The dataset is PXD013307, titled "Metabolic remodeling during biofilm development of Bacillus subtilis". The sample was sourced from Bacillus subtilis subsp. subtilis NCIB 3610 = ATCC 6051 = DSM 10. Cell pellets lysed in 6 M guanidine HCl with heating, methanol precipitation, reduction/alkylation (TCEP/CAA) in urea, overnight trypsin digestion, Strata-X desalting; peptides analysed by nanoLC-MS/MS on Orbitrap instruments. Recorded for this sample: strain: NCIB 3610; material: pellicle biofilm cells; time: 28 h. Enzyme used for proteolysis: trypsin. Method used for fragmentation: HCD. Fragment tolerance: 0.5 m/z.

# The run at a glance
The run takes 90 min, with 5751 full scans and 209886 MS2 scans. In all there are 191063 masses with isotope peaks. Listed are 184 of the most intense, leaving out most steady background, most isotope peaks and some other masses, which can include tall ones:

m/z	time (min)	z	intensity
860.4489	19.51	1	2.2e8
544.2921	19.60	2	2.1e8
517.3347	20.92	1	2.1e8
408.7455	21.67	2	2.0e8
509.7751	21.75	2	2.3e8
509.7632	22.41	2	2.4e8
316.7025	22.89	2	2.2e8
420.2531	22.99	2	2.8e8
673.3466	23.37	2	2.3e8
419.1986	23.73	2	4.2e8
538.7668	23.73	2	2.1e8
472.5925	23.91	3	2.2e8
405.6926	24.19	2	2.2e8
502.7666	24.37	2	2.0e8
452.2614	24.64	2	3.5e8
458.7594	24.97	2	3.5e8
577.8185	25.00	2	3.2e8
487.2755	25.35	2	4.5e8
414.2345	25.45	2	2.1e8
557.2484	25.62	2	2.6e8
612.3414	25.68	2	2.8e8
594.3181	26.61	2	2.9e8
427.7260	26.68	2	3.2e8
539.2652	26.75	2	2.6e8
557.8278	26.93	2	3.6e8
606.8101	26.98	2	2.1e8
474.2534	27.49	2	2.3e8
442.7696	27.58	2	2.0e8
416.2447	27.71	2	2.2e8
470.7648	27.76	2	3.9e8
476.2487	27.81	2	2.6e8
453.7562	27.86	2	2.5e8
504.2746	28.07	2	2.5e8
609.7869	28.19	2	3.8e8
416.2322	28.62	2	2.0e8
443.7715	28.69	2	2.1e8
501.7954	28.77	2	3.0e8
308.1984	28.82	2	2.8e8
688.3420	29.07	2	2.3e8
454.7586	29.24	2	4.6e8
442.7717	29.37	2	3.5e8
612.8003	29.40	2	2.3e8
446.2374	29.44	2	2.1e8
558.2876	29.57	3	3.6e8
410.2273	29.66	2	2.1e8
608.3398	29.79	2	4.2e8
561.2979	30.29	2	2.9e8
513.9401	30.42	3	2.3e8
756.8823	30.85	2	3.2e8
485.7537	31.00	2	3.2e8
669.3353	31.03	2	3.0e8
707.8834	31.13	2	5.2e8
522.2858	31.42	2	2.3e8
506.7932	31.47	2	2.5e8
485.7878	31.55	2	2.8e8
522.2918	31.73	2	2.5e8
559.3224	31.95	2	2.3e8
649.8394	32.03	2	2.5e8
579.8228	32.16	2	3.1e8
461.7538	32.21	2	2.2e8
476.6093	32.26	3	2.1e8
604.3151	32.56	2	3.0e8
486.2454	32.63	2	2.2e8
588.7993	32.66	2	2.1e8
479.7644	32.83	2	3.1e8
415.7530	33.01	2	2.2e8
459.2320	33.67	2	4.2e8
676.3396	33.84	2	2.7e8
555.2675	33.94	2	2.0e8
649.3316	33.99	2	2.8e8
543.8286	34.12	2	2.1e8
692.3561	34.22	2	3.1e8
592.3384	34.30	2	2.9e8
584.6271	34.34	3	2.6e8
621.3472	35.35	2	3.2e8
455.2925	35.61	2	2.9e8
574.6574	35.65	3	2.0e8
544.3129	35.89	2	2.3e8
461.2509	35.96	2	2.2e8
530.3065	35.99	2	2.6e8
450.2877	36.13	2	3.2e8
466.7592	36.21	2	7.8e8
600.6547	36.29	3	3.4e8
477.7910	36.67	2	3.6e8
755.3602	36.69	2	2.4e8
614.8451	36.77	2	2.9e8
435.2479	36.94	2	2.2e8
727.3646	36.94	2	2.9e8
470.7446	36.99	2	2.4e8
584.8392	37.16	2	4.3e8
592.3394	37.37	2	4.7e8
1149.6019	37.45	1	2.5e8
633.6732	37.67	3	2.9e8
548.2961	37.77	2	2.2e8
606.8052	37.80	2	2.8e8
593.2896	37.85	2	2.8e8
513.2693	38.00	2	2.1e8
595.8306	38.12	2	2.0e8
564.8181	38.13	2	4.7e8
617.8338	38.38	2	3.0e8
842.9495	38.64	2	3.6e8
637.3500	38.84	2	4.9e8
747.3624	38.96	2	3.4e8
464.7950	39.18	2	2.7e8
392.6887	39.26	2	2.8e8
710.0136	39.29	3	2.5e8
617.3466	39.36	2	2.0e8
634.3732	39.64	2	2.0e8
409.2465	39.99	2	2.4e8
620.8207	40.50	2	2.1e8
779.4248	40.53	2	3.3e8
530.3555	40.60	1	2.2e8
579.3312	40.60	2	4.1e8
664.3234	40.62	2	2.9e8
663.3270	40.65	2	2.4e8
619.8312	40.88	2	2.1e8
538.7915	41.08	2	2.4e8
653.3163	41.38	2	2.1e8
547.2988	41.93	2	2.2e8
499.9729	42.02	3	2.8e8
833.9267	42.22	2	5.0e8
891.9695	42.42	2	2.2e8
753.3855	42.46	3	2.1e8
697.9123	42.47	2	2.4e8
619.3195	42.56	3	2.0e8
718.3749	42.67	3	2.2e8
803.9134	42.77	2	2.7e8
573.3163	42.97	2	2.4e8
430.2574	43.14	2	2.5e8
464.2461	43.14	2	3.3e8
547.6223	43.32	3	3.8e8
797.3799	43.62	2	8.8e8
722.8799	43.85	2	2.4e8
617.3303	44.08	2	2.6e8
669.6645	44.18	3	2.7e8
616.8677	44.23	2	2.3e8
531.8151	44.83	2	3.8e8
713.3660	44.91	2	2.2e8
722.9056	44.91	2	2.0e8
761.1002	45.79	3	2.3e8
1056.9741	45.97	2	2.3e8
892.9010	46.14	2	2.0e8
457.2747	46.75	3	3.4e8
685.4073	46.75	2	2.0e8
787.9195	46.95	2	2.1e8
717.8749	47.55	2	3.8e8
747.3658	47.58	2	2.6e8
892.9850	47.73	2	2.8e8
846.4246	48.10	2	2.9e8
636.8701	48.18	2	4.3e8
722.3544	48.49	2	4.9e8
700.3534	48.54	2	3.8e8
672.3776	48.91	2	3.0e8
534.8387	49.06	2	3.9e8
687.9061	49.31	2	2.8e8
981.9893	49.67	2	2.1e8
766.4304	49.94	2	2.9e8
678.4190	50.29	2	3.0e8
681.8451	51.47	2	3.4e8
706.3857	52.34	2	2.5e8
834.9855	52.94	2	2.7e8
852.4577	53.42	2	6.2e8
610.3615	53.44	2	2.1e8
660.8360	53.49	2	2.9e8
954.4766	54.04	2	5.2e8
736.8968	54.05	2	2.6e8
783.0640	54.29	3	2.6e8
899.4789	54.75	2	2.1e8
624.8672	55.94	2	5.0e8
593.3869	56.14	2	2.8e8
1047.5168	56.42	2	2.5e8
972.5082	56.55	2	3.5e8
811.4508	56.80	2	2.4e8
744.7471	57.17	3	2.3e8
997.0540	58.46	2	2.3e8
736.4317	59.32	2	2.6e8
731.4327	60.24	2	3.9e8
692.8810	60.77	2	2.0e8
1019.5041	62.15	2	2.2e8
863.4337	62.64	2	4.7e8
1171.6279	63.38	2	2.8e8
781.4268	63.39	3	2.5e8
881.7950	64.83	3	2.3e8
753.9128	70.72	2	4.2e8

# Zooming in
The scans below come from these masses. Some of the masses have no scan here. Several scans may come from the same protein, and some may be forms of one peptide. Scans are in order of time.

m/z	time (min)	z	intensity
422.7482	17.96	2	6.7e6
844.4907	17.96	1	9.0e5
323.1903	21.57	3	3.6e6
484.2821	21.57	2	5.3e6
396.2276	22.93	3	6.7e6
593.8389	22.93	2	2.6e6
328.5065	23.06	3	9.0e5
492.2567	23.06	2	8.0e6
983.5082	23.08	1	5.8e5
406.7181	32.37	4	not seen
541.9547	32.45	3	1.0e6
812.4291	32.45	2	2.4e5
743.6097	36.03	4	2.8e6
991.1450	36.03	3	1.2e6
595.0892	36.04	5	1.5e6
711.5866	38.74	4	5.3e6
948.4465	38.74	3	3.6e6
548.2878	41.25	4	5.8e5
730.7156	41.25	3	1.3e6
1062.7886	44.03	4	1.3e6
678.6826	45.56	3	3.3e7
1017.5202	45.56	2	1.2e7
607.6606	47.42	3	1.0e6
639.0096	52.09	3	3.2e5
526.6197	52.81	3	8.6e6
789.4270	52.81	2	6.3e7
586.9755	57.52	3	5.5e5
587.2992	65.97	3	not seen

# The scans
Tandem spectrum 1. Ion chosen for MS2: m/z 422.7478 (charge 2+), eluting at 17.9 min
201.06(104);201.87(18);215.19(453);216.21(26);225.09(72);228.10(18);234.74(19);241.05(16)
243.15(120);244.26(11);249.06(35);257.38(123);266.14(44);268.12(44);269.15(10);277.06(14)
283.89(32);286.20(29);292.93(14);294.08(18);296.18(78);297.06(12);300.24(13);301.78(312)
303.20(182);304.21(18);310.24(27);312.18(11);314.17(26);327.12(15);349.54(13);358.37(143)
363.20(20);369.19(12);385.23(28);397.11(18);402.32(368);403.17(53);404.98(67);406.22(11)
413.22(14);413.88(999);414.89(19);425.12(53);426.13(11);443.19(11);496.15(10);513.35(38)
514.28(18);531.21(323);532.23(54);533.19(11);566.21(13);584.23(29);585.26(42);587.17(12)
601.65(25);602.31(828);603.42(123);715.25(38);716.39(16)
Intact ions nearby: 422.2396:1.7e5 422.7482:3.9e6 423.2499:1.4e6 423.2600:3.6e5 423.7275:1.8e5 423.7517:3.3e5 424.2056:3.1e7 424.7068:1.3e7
Peak assignments: {"303.20": "y2", "402.32": "y3", "531.21": "y4", "266.14": "y4^2+", "602.31": "y5", "301.78": "y5^2+", "358.37": "y6^2+", "243.15": "b2", "314.17": "b3", "385.23": "y3-17", "513.35": "y4-18", "257.38": "y4-18^2+", "584.23": "y5-18", "585.26": "y5-17", "225.09": "b2-18", "296.18": "b3-18", "425.12": "b4-18", "215.19": "a2", "413.88": "precursor-18^2+", "403.17": "y3 isotope", "426.13": "b4-18 isotope", "514.28": "y4-18 isotope", "532.23": "y4 isotope", "603.42": "y5 isotope"}
Peptide call: ELAEVKR 99%

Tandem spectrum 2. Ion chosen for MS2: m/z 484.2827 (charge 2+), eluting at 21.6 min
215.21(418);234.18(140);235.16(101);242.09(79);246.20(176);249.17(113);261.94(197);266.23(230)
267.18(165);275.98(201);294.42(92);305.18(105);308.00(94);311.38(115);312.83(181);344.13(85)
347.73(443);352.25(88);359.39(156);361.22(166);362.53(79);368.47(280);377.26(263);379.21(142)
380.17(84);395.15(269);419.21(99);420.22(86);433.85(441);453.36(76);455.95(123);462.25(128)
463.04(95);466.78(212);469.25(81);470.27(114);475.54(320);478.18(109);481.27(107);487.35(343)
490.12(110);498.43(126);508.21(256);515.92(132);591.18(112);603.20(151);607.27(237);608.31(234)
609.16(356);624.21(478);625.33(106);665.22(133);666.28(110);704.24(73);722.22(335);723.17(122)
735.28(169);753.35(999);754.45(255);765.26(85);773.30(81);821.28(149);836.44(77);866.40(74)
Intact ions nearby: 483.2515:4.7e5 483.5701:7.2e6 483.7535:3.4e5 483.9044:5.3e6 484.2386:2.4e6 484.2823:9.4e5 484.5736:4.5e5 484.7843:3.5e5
Peak assignments: {"246.20": "y2", "359.39": "y3", "487.35": "y4", "624.21": "y5", "312.83": "y5^2+", "753.35": "y6", "377.26": "y6^2+", "866.40": "y7", "433.85": "y7^2+", "215.21": "b2", "344.13": "b3", "481.27": "b4", "609.16": "b5", "722.22": "b6", "821.28": "b7", "591.18": "b5-18", "704.24": "b6-18", "453.36": "a4", "475.54": "precursor-18^2+", "625.33": "y5 isotope", "723.17": "b6 isotope", "754.45": "y6 isotope"}
Peptide call: TLEHQLVK 99%

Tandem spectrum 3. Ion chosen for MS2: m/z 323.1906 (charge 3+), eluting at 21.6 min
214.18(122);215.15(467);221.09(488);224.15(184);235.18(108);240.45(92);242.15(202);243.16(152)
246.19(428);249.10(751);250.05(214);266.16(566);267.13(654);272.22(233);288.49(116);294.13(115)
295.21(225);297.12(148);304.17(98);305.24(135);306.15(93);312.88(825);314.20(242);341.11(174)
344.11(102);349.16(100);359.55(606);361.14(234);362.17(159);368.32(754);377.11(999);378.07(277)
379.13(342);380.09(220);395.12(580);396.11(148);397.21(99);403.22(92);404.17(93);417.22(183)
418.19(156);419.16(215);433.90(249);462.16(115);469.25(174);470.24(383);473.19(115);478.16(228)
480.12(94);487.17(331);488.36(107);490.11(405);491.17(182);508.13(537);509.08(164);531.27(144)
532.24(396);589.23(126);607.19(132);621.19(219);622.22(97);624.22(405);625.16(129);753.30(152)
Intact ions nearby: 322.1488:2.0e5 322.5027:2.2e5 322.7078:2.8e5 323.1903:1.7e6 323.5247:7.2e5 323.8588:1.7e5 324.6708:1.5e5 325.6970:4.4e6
The same neutral mass as scan 2, in a different charge state and at about the same time. The peaks in common include scan 2's b3, y2, y4, y5, y5^2+, y6, y6^2+ and y7^2+.
Peak assignments: {"246.19": "y2", "487.17": "y4", "624.22": "y5", "312.88": "y5^2+", "753.30": "y6", "377.11": "y6^2+", "433.90": "y7^2+", "215.15": "b2", "344.11": "b3", "305.24": "b5^2+", "488.36": "y4 isotope", "625.16": "y5 isotope"}
Peptide call: TLEHQLVK 99%

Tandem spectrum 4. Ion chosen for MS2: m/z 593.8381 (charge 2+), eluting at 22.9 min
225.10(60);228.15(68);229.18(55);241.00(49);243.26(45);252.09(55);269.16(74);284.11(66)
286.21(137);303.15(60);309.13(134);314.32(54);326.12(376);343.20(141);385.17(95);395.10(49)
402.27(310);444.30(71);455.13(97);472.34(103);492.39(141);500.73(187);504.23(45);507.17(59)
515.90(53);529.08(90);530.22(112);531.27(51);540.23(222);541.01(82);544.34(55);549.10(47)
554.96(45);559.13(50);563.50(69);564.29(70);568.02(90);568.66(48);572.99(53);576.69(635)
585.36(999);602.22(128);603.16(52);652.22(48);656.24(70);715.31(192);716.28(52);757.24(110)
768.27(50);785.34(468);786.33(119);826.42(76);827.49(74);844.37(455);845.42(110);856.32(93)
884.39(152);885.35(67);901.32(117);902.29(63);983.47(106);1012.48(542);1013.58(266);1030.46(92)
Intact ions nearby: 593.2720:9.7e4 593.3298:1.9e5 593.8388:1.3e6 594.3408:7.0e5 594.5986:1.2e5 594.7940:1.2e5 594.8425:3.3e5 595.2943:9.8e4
Against scan 1, this peptide measures about 342.18 Da heavier. Shared peaks include that scan's y2, y3 and y5. Moved by the same mass: scan 1's b3 to 656.24 (b5 here).
Peak assignments: {"303.15": "y2", "402.27": "y3", "602.22": "y5", "715.31": "y6", "844.37": "y7", "500.73": "y8^2+", "343.20": "b2", "472.34": "b3", "656.24": "b5", "785.34": "b6", "884.39": "b7", "1012.48": "b8", "286.21": "y2-17", "385.17": "y3-17", "826.42": "y7-18", "983.47": "y8-17", "326.12": "b2-17", "455.13": "b3-17", "768.27": "b6-17", "444.30": "a3", "603.16": "y5 isotope", "716.28": "y6 isotope", "786.33": "b6 isotope", "845.42": "y7 isotope", "885.35": "b7 isotope", "1013.58": "b8 isotope"}
Peptide call: WRELAEVKR 99%

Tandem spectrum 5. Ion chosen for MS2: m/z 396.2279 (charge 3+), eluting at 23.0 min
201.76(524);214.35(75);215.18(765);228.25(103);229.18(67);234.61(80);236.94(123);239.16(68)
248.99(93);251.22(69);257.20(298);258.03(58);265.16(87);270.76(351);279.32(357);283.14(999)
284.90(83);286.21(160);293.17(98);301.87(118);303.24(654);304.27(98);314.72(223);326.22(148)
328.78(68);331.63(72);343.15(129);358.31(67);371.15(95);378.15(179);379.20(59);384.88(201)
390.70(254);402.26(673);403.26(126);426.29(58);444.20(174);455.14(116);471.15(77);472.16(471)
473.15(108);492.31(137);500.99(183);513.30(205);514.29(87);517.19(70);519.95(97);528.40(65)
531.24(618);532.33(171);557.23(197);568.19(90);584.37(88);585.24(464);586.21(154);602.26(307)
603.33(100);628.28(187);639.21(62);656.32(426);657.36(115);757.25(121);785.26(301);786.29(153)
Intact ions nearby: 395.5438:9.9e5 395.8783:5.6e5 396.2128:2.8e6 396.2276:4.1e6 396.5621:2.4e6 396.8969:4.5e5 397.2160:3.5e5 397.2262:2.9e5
Same neutral mass as scan 4, in a different charge state and at about the same time. The peaks in common include that scan's b2, b3, b5, b6, y2, y3, y5 and y8^2+.
Peak assignments: {"303.24": "y2", "402.26": "y3", "531.24": "y4", "602.26": "y5", "301.87": "y5^2+", "358.31": "y6^2+", "500.99": "y8^2+", "343.15": "b2", "472.16": "b3", "585.24": "b4", "656.32": "b5", "328.78": "b5^2+", "785.26": "b6", "455.14": "b3-17", "639.21": "b5-17", "444.20": "a3", "201.76": "y3^2+ or y5^3+", "403.26": "y3 isotope", "473.15": "b3 isotope", "532.33": "y4 isotope", "586.21": "b4 isotope", "603.33": "y5 isotope", "657.36": "b5 isotope", "786.29": "b6 isotope"}
Peptide call: WRELAEVKR 99%

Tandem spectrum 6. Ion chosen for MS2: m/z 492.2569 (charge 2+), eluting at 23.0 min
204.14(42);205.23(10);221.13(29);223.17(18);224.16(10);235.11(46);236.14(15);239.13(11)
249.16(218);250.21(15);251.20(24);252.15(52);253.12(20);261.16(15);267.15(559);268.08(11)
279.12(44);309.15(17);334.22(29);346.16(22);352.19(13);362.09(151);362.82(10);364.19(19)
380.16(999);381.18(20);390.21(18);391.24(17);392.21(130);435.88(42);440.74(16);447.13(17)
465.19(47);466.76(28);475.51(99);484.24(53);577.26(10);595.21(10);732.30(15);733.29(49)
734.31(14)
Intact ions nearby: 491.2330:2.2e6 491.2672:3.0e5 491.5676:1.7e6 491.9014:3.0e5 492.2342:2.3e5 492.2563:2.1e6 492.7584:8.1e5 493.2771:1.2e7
Peak assignments: {"204.14": "y2", "252.15": "b2", "235.11": "b2-17"}
Peptide call: NHGITAWGK 90%

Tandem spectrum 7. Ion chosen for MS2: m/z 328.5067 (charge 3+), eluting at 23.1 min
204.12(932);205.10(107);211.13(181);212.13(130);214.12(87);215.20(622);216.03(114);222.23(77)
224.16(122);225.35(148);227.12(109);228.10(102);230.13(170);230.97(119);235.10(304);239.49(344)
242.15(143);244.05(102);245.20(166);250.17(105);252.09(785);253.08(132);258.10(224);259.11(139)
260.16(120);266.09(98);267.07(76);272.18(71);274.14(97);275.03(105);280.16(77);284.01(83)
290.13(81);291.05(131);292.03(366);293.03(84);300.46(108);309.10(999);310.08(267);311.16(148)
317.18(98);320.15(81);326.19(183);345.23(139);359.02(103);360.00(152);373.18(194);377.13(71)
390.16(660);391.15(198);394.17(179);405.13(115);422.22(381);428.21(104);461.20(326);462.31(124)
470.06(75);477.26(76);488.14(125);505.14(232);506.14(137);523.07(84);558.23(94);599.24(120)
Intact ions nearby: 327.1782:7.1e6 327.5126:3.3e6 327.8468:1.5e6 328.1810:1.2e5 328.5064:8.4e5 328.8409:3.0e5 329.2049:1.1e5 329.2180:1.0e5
Peak assignments: {"204.12": "y2", "390.16": "y3", "461.20": "y4", "252.09": "b2", "309.10": "b3", "422.22": "b4", "373.18": "y3-17", "222.23": "y4-18^2+", "235.10": "b2-17", "391.15": "y3 isotope", "462.31": "y4 isotope"}
Peptide call: NHGITAWGK 99%

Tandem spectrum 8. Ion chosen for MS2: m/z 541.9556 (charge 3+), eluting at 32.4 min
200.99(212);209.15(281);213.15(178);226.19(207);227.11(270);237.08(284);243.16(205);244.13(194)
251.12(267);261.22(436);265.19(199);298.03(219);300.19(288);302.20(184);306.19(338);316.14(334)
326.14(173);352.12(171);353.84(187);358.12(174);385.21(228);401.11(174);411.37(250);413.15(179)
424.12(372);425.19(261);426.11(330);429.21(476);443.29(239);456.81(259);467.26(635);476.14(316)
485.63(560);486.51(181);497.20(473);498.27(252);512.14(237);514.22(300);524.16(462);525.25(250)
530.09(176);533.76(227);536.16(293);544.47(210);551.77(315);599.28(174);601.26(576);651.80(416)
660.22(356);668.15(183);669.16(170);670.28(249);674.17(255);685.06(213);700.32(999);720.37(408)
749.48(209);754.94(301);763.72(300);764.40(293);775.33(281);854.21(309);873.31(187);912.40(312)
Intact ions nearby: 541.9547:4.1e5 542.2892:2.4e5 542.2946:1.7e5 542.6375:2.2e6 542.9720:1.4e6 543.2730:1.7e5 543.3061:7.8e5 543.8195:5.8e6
Peak assignments: {"261.22": "y2", "424.12": "y3", "674.17": "y5", "775.33": "y6", "912.40": "y7", "456.81": "y7^2+", "685.06": "y11^2+", "720.37": "y12^2+", "763.72": "y13^2+", "385.21": "b4", "599.28": "b6", "476.14": "b9^2+", "544.47": "b10^2+", "601.26": "b11^2+", "243.16": "y2-18", "536.16": "precursor-18^3+"}
Peptide call: PSAETLLHTHLYNK 99%

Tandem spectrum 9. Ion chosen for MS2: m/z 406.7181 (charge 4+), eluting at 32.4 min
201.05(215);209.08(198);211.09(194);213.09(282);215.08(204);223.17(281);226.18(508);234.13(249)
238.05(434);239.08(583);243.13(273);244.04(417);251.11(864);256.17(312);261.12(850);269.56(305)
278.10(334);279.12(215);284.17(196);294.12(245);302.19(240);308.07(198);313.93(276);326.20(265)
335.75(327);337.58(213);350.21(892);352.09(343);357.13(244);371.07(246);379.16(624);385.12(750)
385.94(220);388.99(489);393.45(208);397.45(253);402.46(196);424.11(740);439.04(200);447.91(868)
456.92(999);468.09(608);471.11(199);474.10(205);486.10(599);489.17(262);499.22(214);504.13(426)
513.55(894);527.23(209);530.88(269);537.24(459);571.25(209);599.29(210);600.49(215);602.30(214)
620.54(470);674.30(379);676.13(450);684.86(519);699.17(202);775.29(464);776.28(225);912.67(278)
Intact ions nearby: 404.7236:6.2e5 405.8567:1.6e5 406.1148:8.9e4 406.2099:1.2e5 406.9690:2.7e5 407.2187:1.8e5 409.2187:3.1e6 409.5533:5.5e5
The same neutral mass as scan 8, in a different charge state and at about the same time. Recurring here: that scan's b4, b6, y2, y3, y5, y6, y7^2+ and y11^2+.
Peak assignments: {"261.12": "y2", "424.11": "y3", "537.24": "y4", "674.30": "y5", "337.58": "y5^2+", "775.29": "y6", "456.92": "y7^2+", "513.55": "y8^2+", "620.54": "y10^2+", "684.86": "y11^2+", "256.17": "b3", "385.12": "b4", "486.10": "b5", "599.29": "b6", "243.13": "y2-18", "238.05": "b3-18", "571.25": "a6", "357.13": "a4 or b7^2+", "402.46": "precursor-18^4+", "385.94": "b4 isotope", "776.28": "y6 isotope"}
Peptide call: PSAETLLHTHLYNK 99%

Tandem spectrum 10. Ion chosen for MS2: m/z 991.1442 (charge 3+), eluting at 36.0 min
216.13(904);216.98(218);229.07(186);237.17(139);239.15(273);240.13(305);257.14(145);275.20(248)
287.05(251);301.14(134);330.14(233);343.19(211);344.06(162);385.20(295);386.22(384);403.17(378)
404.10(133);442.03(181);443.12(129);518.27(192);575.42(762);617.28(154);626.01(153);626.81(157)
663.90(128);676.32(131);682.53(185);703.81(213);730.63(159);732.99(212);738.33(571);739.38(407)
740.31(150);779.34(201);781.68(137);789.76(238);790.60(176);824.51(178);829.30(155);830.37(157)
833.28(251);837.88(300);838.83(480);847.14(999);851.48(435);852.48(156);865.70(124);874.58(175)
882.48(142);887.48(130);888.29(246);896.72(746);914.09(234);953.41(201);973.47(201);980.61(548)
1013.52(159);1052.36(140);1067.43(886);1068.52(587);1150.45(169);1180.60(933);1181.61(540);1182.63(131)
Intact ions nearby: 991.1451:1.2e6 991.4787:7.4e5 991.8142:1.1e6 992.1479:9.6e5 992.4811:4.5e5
Peak assignments: {"275.20": "y2", "403.17": "y3", "518.27": "y4", "575.42": "y5", "738.33": "y6", "851.48": "y7", "980.61": "y8", "1067.43": "y9", "1180.60": "y10", "216.13": "b2", "287.05": "b3", "1013.52": "b9", "1150.45": "b10", "732.99": "b13^2+", "789.76": "b14^2+", "847.14": "b15^2+", "896.72": "b16^2+", "953.41": "b17^2+", "257.14": "y2-18", "385.20": "y3-18", "837.88": "b15-18^2+", "887.48": "b16-18^2+", "404.10": "y3 isotope", "852.48": "y7 isotope", "1068.52": "y9 isotope", "1181.61": "y10 isotope"}
Peptide call: TNAGC[Carbamidomethyl]C[Carbamidomethyl]LHVHTVNNNVISELYGDQKK 99%

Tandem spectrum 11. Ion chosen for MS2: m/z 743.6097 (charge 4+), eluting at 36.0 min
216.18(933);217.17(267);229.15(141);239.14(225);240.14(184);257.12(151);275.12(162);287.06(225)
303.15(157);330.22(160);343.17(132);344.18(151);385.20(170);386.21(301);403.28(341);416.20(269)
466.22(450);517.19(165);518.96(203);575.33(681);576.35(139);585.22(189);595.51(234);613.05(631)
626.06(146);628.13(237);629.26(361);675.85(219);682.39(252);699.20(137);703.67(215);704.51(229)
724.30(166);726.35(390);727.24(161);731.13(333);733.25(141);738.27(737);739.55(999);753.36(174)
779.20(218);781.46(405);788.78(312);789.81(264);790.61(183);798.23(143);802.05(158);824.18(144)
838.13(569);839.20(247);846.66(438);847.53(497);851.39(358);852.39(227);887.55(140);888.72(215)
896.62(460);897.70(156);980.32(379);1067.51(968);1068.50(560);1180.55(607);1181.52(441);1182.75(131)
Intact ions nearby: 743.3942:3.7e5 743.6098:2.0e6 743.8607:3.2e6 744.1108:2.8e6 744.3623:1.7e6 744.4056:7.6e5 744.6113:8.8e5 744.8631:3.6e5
The same neutral mass as scan 10, at another charge and at about the same time. Recurring here: that scan's b16^2+, y2, y3, y5, y6, y7, y9 and y10.
Peak assignments: {"275.12": "y2", "403.28": "y3", "575.33": "y5", "738.27": "y6", "851.39": "y7", "1067.51": "y9", "1180.55": "y10", "216.18": "b2", "287.06": "b3", "344.18": "b4", "675.85": "b12^2+", "733.25": "b13^2+", "846.66": "b15^2+", "896.62": "b16^2+", "257.12": "y2-18", "385.20": "y3-18", "887.55": "b16-18^2+", "980.32": "y8 or y17^2+", "576.35": "y5 isotope", "852.39": "y7 isotope", "1068.50": "y9 isotope", "1181.52": "y10 isotope"}
Peptide call: TNAGC[Carbamidomethyl]C[Carbamidomethyl]LHVHTVNNNVISELYGDQKK 99%

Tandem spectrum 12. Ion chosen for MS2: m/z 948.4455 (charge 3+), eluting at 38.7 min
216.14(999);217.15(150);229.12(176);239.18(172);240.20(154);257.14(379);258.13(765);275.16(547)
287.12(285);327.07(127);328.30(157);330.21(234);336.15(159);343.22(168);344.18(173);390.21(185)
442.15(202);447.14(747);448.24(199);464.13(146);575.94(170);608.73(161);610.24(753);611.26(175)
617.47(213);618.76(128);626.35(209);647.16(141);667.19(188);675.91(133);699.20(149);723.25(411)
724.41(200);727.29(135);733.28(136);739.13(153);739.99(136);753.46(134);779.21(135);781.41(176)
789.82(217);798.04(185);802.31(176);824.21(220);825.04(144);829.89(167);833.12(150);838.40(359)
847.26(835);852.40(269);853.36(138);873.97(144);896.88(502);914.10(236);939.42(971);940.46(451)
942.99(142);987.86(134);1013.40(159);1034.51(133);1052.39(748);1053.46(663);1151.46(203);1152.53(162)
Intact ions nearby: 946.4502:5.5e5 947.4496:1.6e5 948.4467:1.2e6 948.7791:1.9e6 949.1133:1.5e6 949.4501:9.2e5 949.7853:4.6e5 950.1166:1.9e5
Relative to scan 11, the neutral mass is about 128.10 Da lighter. Shared peaks include that scan's b2, b3, b4, b12^2+, b13^2+ and b16^2+. Shifted by that mass: that scan's y3 to 275.16 (y2 here), y5 to 447.14 (y4 here), y6 to 610.24 (y5 here), y7 to 723.25 (y6 here), y9 to 939.42 (y8 here).
Peak assignments: {"275.16": "y2", "390.21": "y3", "447.14": "y4", "610.24": "y5", "723.25": "y6", "852.40": "y7", "939.42": "y8", "1052.39": "y9", "1151.46": "y10", "216.14": "b2", "287.12": "b3", "344.18": "b4", "1013.40": "b9", "575.94": "b10^2+", "626.35": "b11^2+", "675.91": "b12^2+", "733.28": "b13^2+", "789.82": "b14^2+", "896.88": "b16^2+", "257.14": "y2-18", "258.13": "y2-17", "327.07": "b4-17", "647.16": "b6-17", "847.26": "y15^2+ or b15^2+", "1034.51": "y9-18 or y18^2+", "448.24": "y4 isotope", "611.26": "y5 isotope", "724.41": "y6 isotope", "853.36": "y7 isotope", "940.46": "y8 isotope", "1152.53": "y10 isotope"}
Peptide call: TNAGC[Carbamidomethyl]C[Carbamidomethyl]LHVHTVNNNVISELYGDQK 99%

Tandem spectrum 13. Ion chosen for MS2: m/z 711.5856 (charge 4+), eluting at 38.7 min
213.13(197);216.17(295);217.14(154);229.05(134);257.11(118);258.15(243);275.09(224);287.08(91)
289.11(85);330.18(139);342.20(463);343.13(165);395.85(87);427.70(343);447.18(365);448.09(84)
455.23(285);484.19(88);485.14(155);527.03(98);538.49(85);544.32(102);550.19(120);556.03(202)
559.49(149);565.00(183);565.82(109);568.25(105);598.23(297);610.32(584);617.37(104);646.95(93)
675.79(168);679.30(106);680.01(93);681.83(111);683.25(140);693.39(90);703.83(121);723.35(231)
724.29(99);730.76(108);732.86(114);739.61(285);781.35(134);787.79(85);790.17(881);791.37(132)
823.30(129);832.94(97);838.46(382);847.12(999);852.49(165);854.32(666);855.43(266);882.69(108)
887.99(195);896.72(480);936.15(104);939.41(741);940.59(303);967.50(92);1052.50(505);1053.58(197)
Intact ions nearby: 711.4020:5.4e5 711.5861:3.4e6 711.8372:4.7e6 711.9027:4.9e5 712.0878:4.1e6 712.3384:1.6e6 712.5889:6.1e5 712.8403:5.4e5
The same neutral mass as scan 12, at another charge and at about the same time. The peaks in common include that scan's b16^2+, y2, y4, y5, y6, y7, y8 and y9.
Peak assignments: {"275.09": "y2", "447.18": "y4", "610.32": "y5", "723.35": "y6", "852.49": "y7", "939.41": "y8", "1052.50": "y9", "216.17": "b2", "287.08": "b3", "675.79": "b12^2+", "732.86": "b13^2+", "790.17": "b14^2+", "847.12": "b15^2+", "896.72": "b16^2+", "257.11": "y2-18", "258.15": "y2-17", "448.09": "y4 isotope", "724.29": "y6 isotope", "940.59": "y8 isotope", "1053.58": "y9 isotope"}
Peptide call: TNAGC[Carbamidomethyl]C[Carbamidomethyl]LHVHTVNNNVISELYGDQK 99%

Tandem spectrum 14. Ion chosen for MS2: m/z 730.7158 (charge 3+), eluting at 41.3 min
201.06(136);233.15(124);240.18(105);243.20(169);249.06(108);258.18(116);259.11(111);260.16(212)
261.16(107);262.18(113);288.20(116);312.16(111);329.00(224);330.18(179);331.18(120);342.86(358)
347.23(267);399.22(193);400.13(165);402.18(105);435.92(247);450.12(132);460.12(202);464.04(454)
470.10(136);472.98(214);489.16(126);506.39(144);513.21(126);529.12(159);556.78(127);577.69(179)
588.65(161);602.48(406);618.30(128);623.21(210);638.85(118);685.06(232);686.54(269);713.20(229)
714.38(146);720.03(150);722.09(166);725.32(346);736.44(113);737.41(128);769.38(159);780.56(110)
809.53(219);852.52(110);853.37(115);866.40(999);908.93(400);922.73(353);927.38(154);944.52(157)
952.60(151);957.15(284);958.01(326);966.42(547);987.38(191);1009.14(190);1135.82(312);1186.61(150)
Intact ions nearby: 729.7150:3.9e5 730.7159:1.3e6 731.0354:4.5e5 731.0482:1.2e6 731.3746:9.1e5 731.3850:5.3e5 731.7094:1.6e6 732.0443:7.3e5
Peak assignments: {"260.16": "y2", "347.23": "y3", "399.22": "b3", "435.92": "b7^2+", "602.48": "b9^2+", "686.54": "b11^2+", "780.56": "b13^2+", "866.40": "b15^2+", "922.73": "b16^2+", "966.42": "b17^2+", "853.37": "b7-17", "258.18": "a2"}
Peptide call: RELAERDWFPATSGNLSIK 99%

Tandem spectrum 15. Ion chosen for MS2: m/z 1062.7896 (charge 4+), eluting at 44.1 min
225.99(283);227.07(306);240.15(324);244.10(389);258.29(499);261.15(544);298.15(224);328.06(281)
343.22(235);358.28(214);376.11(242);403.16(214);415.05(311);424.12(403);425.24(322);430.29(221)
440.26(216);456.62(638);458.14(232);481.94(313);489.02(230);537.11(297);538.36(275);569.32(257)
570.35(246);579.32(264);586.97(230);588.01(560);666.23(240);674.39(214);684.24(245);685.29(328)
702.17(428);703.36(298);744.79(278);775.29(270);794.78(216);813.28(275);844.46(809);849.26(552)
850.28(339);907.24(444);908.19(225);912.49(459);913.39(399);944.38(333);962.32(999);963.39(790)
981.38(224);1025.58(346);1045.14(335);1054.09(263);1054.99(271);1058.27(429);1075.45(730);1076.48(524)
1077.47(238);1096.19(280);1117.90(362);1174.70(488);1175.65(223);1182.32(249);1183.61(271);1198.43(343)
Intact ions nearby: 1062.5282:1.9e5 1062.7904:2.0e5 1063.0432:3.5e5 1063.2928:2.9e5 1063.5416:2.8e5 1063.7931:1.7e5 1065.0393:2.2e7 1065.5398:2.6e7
Peak assignments: {"261.15": "y2", "424.12": "y3", "537.11": "y4", "674.39": "y5", "775.29": "y6", "912.49": "y7", "1025.58": "y8", "1045.14": "y18^2+", "844.46": "y23^3+", "1096.19": "y30^3+", "258.29": "b2", "458.14": "b4", "702.17": "b6", "849.26": "b7", "962.32": "b8", "481.94": "b8^2+", "1075.45": "b9", "538.36": "b9^2+", "1174.70": "b10", "588.01": "b10^2+", "794.78": "b14^2+", "440.26": "b4-18", "569.32": "b5-18", "684.24": "b6-18", "430.29": "a4", "944.38": "y26^3+ or b8-18", "850.28": "b7 isotope", "1076.48": "b9 isotope", "1175.65": "b10 isotope"}
Peptide call: KETVEDFLLVDQNGEPAESGHSLKPSAETLLHTHLYNK with an M+1 precursor 95%

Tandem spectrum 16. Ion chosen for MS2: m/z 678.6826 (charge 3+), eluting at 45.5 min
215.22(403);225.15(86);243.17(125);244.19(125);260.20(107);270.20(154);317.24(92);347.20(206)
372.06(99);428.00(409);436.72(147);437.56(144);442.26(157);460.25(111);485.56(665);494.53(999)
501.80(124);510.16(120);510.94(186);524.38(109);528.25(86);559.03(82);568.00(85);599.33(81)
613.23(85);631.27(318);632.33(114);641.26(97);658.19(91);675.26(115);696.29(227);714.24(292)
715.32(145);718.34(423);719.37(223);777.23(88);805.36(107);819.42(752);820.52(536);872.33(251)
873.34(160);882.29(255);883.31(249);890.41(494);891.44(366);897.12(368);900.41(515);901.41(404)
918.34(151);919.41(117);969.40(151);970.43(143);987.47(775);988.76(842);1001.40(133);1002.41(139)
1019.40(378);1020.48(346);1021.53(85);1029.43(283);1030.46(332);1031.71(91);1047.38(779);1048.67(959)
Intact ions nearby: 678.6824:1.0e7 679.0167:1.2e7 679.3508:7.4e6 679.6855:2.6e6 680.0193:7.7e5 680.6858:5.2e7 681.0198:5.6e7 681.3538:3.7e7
Compared with scan 14, this peptide measures about 156.10 Da lighter. Shared peaks include scan 14's y2 and y3. Shifted by that mass, divided by the ion's charge: that scan's b9^2+ to 524.38 (b8^2+ here).
Peak assignments: {"260.20": "y2", "347.20": "y3", "460.25": "y4", "631.27": "y6", "718.34": "y7", "819.42": "y8", "890.41": "y9", "987.47": "y10", "494.53": "y10^2+", "568.00": "y11^2+", "714.24": "b6", "900.41": "b7", "1047.38": "b8", "524.38": "b8^2+", "442.26": "y4-18", "696.29": "b6-18", "1029.43": "b8-18", "243.17": "b2 or y2-17", "599.33": "b5 or b10-18^2+", "632.33": "y6 isotope", "715.32": "b6 isotope", "719.37": "y7 isotope"}
Peptide call: ELAERDWFPATSGNLSIK 99%

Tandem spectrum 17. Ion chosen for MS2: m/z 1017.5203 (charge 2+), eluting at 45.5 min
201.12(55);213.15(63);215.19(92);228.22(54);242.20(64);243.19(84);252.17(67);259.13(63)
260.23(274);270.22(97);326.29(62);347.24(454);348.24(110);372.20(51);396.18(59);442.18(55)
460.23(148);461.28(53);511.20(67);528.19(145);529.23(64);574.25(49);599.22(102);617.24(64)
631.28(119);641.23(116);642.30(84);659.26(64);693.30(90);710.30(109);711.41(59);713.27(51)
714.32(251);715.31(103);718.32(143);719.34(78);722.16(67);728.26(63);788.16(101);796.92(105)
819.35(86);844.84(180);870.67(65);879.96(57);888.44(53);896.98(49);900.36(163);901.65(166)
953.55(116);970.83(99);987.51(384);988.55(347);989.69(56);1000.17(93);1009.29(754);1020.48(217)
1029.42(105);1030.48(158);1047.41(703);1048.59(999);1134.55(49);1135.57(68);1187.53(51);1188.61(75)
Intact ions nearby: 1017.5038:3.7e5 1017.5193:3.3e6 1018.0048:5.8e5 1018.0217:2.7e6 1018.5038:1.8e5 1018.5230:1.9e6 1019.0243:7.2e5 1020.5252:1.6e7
Same neutral mass as scan 16, at another charge and at about the same time. Recurring here: that scan's b8, y2, y3, y4, y6, y7, y8 and y10.
Peak assignments: {"260.23": "y2", "347.24": "y3", "460.23": "y4", "574.25": "y5", "631.28": "y6", "718.32": "y7", "819.35": "y8", "987.51": "y10", "1134.55": "y11", "599.22": "b5", "714.32": "b6", "900.36": "b7", "1047.41": "b8", "242.20": "y2-18", "442.18": "y4-18", "1029.42": "b8-18", "1030.48": "b8-17", "215.19": "a2", "1187.53": "a10", "243.19": "b2 or y2-17", "1009.29": "precursor-17^2+", "461.28": "y4 isotope", "715.31": "b6 isotope", "719.34": "y7 isotope"}
Peptide call: ELAERDWFPATSGNLSIK 99%

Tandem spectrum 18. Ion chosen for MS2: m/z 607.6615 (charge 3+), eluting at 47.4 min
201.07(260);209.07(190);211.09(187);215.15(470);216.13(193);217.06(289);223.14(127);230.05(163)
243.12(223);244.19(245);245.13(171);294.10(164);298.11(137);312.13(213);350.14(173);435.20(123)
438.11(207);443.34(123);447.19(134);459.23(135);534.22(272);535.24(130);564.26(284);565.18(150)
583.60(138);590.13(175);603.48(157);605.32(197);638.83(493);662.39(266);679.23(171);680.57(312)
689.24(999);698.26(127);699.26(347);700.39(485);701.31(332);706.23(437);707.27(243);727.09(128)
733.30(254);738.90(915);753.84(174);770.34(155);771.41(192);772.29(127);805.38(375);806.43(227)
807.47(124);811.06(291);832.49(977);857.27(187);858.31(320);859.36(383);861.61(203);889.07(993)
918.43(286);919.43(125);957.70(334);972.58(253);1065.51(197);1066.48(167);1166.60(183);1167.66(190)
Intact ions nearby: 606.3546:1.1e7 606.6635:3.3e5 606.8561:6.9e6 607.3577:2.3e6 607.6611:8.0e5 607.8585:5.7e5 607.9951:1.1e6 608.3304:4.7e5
Peak assignments: {"447.19": "y4", "534.22": "y5", "605.32": "y6", "706.23": "y7", "805.38": "y8", "918.43": "y9", "1065.51": "y10", "1166.60": "y11", "753.84": "y14^2+", "811.06": "y15^2+", "861.61": "y16^2+", "201.07": "b2", "298.11": "b3-18", "443.34": "b8-18^2+", "771.41": "b15-18^2+", "689.24": "y13^2+ or y7-17", "535.24": "y5 isotope", "707.27": "y7 isotope", "806.43": "y8 isotope", "919.43": "y9 isotope", "1066.48": "y10 isotope"}
Peptide call: VTDEPLTFLVTASGKDK 99%

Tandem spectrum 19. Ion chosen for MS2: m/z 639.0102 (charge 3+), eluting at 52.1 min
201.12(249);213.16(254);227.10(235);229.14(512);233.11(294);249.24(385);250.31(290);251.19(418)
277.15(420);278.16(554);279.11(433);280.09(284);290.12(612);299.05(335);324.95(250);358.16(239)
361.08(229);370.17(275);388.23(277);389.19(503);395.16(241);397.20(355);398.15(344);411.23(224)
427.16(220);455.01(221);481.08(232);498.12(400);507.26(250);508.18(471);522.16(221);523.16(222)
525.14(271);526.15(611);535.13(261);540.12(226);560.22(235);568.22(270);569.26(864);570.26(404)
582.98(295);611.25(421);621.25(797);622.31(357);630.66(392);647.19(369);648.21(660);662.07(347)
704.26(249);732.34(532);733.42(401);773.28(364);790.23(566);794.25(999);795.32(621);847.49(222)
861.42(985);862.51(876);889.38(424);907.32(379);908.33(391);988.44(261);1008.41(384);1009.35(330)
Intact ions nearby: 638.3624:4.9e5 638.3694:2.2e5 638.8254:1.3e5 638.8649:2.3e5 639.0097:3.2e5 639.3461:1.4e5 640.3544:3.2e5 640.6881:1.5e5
Peak assignments: {"397.20": "y3", "560.22": "y4", "647.19": "y5", "794.25": "y6", "907.32": "y7", "395.16": "y9^3+", "569.26": "b5", "732.34": "b6", "861.42": "b7", "1008.41": "b8", "570.26": "b5 isotope", "795.32": "y6 isotope"}
Peptide call: RVLEAYEFLFSYHLK 99%

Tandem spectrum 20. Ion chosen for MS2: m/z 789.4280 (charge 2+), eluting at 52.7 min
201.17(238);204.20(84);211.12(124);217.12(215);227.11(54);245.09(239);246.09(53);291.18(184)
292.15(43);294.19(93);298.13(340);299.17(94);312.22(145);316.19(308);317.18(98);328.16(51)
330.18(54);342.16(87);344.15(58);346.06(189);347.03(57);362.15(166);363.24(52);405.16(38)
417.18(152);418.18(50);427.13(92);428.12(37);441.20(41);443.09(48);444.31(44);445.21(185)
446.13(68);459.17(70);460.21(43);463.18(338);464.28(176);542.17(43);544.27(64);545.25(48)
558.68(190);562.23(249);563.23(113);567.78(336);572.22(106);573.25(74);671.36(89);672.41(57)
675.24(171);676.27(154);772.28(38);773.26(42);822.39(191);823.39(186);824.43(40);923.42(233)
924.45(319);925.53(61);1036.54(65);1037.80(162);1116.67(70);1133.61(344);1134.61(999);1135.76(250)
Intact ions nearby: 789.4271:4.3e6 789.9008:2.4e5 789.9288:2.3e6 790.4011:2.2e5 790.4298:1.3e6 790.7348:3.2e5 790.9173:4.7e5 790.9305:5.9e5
Against scan 18, the neutral mass is about 243.12 Da lighter. Shared peaks include that scan's b2. Shifted by that mass: scan 18's y4 to 204.20 (y2 here), y5 to 291.18 (y3 here), y6 to 362.15 (y4 here), y7 to 463.18 (y5 here), y8 to 562.23 (y6 here).
Peak assignments: {"204.20": "y2", "291.18": "y3", "362.15": "y4", "463.18": "y5", "562.23": "y6", "675.24": "y7", "822.39": "y8", "923.42": "y9", "1036.54": "y10", "1133.61": "y11", "567.78": "y11^2+", "201.17": "b2", "316.19": "b3", "445.21": "b4", "542.17": "b5", "344.15": "y4-18", "544.27": "y6-18", "1116.67": "y11-17", "298.13": "b3-18", "427.13": "b4-18", "417.18": "a4", "363.24": "y4 isotope", "428.12": "b4-18 isotope", "563.23": "y6 isotope"}
Peptide call: VTDEPLTFLVTASGK 99%

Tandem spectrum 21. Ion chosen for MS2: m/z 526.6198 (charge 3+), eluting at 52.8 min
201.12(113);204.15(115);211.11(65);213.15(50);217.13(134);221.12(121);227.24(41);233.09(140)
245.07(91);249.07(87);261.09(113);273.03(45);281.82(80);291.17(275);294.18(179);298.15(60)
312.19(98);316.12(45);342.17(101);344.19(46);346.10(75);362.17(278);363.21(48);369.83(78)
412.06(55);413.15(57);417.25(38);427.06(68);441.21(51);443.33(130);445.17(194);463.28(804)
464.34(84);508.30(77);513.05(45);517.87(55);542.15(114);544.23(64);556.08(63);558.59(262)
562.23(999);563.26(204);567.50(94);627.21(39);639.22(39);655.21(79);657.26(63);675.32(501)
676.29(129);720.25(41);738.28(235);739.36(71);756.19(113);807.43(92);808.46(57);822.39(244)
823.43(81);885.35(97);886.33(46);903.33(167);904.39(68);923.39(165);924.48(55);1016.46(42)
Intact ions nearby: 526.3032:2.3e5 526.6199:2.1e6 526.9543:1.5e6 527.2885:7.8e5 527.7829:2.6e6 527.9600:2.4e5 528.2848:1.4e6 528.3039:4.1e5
The same neutral mass as scan 20, at another charge and at about the same time. Recurring here: scan 20's y3, y4, y5, y6, y7, y8, y9 and y11^2+.
Peak assignments: {"204.15": "y2", "291.17": "y3", "362.17": "y4", "463.28": "y5", "562.23": "y6", "281.82": "y6^2+", "675.32": "y7", "822.39": "y8", "923.39": "y9", "567.50": "y11^2+", "201.12": "b2", "316.12": "b3", "542.15": "b5", "655.21": "b6", "756.19": "b7", "903.33": "b8", "1016.46": "b9", "344.19": "y4-18", "544.23": "y6-18", "298.15": "b3-18", "427.06": "b4-18", "738.28": "b7-18", "885.35": "b8-18", "443.33": "b8-18^2+", "445.17": "b4 or y5-18", "558.59": "b10^2+ or y11-18^2+", "363.21": "y4 isotope", "464.34": "y5 isotope", "563.26": "y6 isotope", "676.29": "y7 isotope", "739.36": "b7-18 isotope", "823.43": "y8 isotope", "886.33": "b8-18 isotope", "904.39": "b8 isotope", "924.48": "y9 isotope"}
Peptide call: VTDEPLTFLVTASGK 99%

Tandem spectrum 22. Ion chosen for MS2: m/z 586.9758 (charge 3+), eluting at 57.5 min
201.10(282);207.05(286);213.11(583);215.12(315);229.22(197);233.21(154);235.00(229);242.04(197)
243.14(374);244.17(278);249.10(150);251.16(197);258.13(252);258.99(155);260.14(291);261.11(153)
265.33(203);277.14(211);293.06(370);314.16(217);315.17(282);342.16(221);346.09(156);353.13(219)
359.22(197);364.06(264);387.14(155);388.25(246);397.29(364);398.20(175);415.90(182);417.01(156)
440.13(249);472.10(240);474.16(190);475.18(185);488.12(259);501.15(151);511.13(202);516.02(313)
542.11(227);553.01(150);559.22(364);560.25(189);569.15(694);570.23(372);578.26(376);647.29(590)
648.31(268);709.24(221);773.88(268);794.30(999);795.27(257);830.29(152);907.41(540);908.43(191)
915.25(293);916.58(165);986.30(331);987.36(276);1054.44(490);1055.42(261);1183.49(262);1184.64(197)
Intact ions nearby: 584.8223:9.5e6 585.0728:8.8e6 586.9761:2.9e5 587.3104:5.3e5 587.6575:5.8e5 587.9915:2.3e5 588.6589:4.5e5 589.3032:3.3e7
Compared with scan 19, this peptide measures about 156.10 Da lighter. Recurring here: scan 19's y3, y4, y5, y6 and y7.
Peak assignments: {"260.14": "y2", "397.29": "y3", "560.25": "y4", "647.29": "y5", "794.30": "y6", "907.41": "y7", "1054.44": "y8", "1183.49": "y9", "709.24": "y11^2+", "773.88": "y12^2+", "830.29": "y13^2+", "213.11": "b2", "342.16": "b3", "243.14": "y2-17", "474.16": "b8-18^2+", "314.16": "a3", "648.31": "y5 isotope", "795.27": "y6 isotope", "908.43": "y7 isotope", "1055.42": "y8 isotope", "1184.64": "y9 isotope"}
Peptide call: VLEAYEFLFSYHLK 99%

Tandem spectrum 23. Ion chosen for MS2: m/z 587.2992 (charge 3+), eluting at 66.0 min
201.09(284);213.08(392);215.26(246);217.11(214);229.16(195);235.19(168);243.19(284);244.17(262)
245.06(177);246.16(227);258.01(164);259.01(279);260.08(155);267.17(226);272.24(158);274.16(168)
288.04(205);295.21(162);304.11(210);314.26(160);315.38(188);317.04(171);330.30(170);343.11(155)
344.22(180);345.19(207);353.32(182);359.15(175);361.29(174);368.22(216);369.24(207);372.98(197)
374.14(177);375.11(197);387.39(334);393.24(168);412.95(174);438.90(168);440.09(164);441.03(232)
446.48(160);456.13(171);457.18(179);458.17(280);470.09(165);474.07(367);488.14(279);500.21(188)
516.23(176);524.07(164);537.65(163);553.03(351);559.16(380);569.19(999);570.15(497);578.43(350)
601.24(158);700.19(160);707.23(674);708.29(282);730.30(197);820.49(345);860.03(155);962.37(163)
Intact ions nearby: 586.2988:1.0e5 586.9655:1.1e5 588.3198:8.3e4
Peak assignments: {"246.16": "y2", "375.11": "y3", "559.16": "y5", "441.03": "b4", "730.30": "b6", "601.24": "b9^2+"}
Peptide call: [Acetyl]-AAKQEC[Carbamidomethyl]WRELAEVK 45%; or something else 55%

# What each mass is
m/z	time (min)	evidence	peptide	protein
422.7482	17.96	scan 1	ELAEVKR	mtnB
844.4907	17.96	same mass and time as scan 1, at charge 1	ELAEVKR	mtnB
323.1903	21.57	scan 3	TLEHQLVK	mtnB
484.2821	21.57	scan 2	TLEHQLVK	mtnB
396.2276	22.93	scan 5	WRELAEVKR	mtnB
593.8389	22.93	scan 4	WRELAEVKR	mtnB
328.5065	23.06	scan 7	NHGITAWGK	mtnB
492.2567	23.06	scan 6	NHGITAWGK	mtnB
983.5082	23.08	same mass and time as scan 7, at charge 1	NHGITAWGK	mtnB
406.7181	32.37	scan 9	PSAETLLHTHLYNK	mtnB
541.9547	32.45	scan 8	PSAETLLHTHLYNK	mtnB
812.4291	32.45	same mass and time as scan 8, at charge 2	PSAETLLHTHLYNK	mtnB
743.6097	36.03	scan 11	TNAGC[Carbamidomethyl]C[Carbamidomethyl]LHVHTVNNNVISELYGDQKK	mtnB
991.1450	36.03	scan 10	TNAGC[Carbamidomethyl]C[Carbamidomethyl]LHVHTVNNNVISELYGDQKK	mtnB
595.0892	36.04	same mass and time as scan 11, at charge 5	TNAGC[Carbamidomethyl]C[Carbamidomethyl]LHVHTVNNNVISELYGDQKK	mtnB
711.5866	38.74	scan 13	TNAGC[Carbamidomethyl]C[Carbamidomethyl]LHVHTVNNNVISELYGDQK	mtnB
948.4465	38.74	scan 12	TNAGC[Carbamidomethyl]C[Carbamidomethyl]LHVHTVNNNVISELYGDQK	mtnB
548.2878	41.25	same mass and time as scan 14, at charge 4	RELAERDWFPATSGNLSIK	mtnB
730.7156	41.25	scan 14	RELAERDWFPATSGNLSIK	mtnB
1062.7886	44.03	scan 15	KETVEDFLLVDQNGEPAESGHSLKPSAETLLHTHLYNK with an M+1 precursor	mtnB
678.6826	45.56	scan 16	ELAERDWFPATSGNLSIK	mtnB
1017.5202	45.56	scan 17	ELAERDWFPATSGNLSIK	mtnB
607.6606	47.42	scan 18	VTDEPLTFLVTASGKDK	mtnB
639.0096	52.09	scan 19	RVLEAYEFLFSYHLK	mtnB
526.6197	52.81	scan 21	VTDEPLTFLVTASGK	mtnB
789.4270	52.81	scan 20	VTDEPLTFLVTASGK	mtnB
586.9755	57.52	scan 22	VLEAYEFLFSYHLK	mtnB
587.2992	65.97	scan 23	[Acetyl]-AAKQEC[Carbamidomethyl]WRELAEVK (only a guess)	a variant or close relative of mtnB, if the peptide is right

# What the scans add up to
- Scans 1, 2, 3, 4, 5, 6, 7, 8, 9, 10, 11, 12, 13, 14, 15, 16, 17, 18, 19, 20, 21 and 22: 14 peptides of Methylthioribulose-1-phosphate dehydratase (mtnB, O31668). These scans cover residues 8-51, 53-116, 170-178, 185-199 and 202-209 of its 209 residues. Scan 23 may belong here too.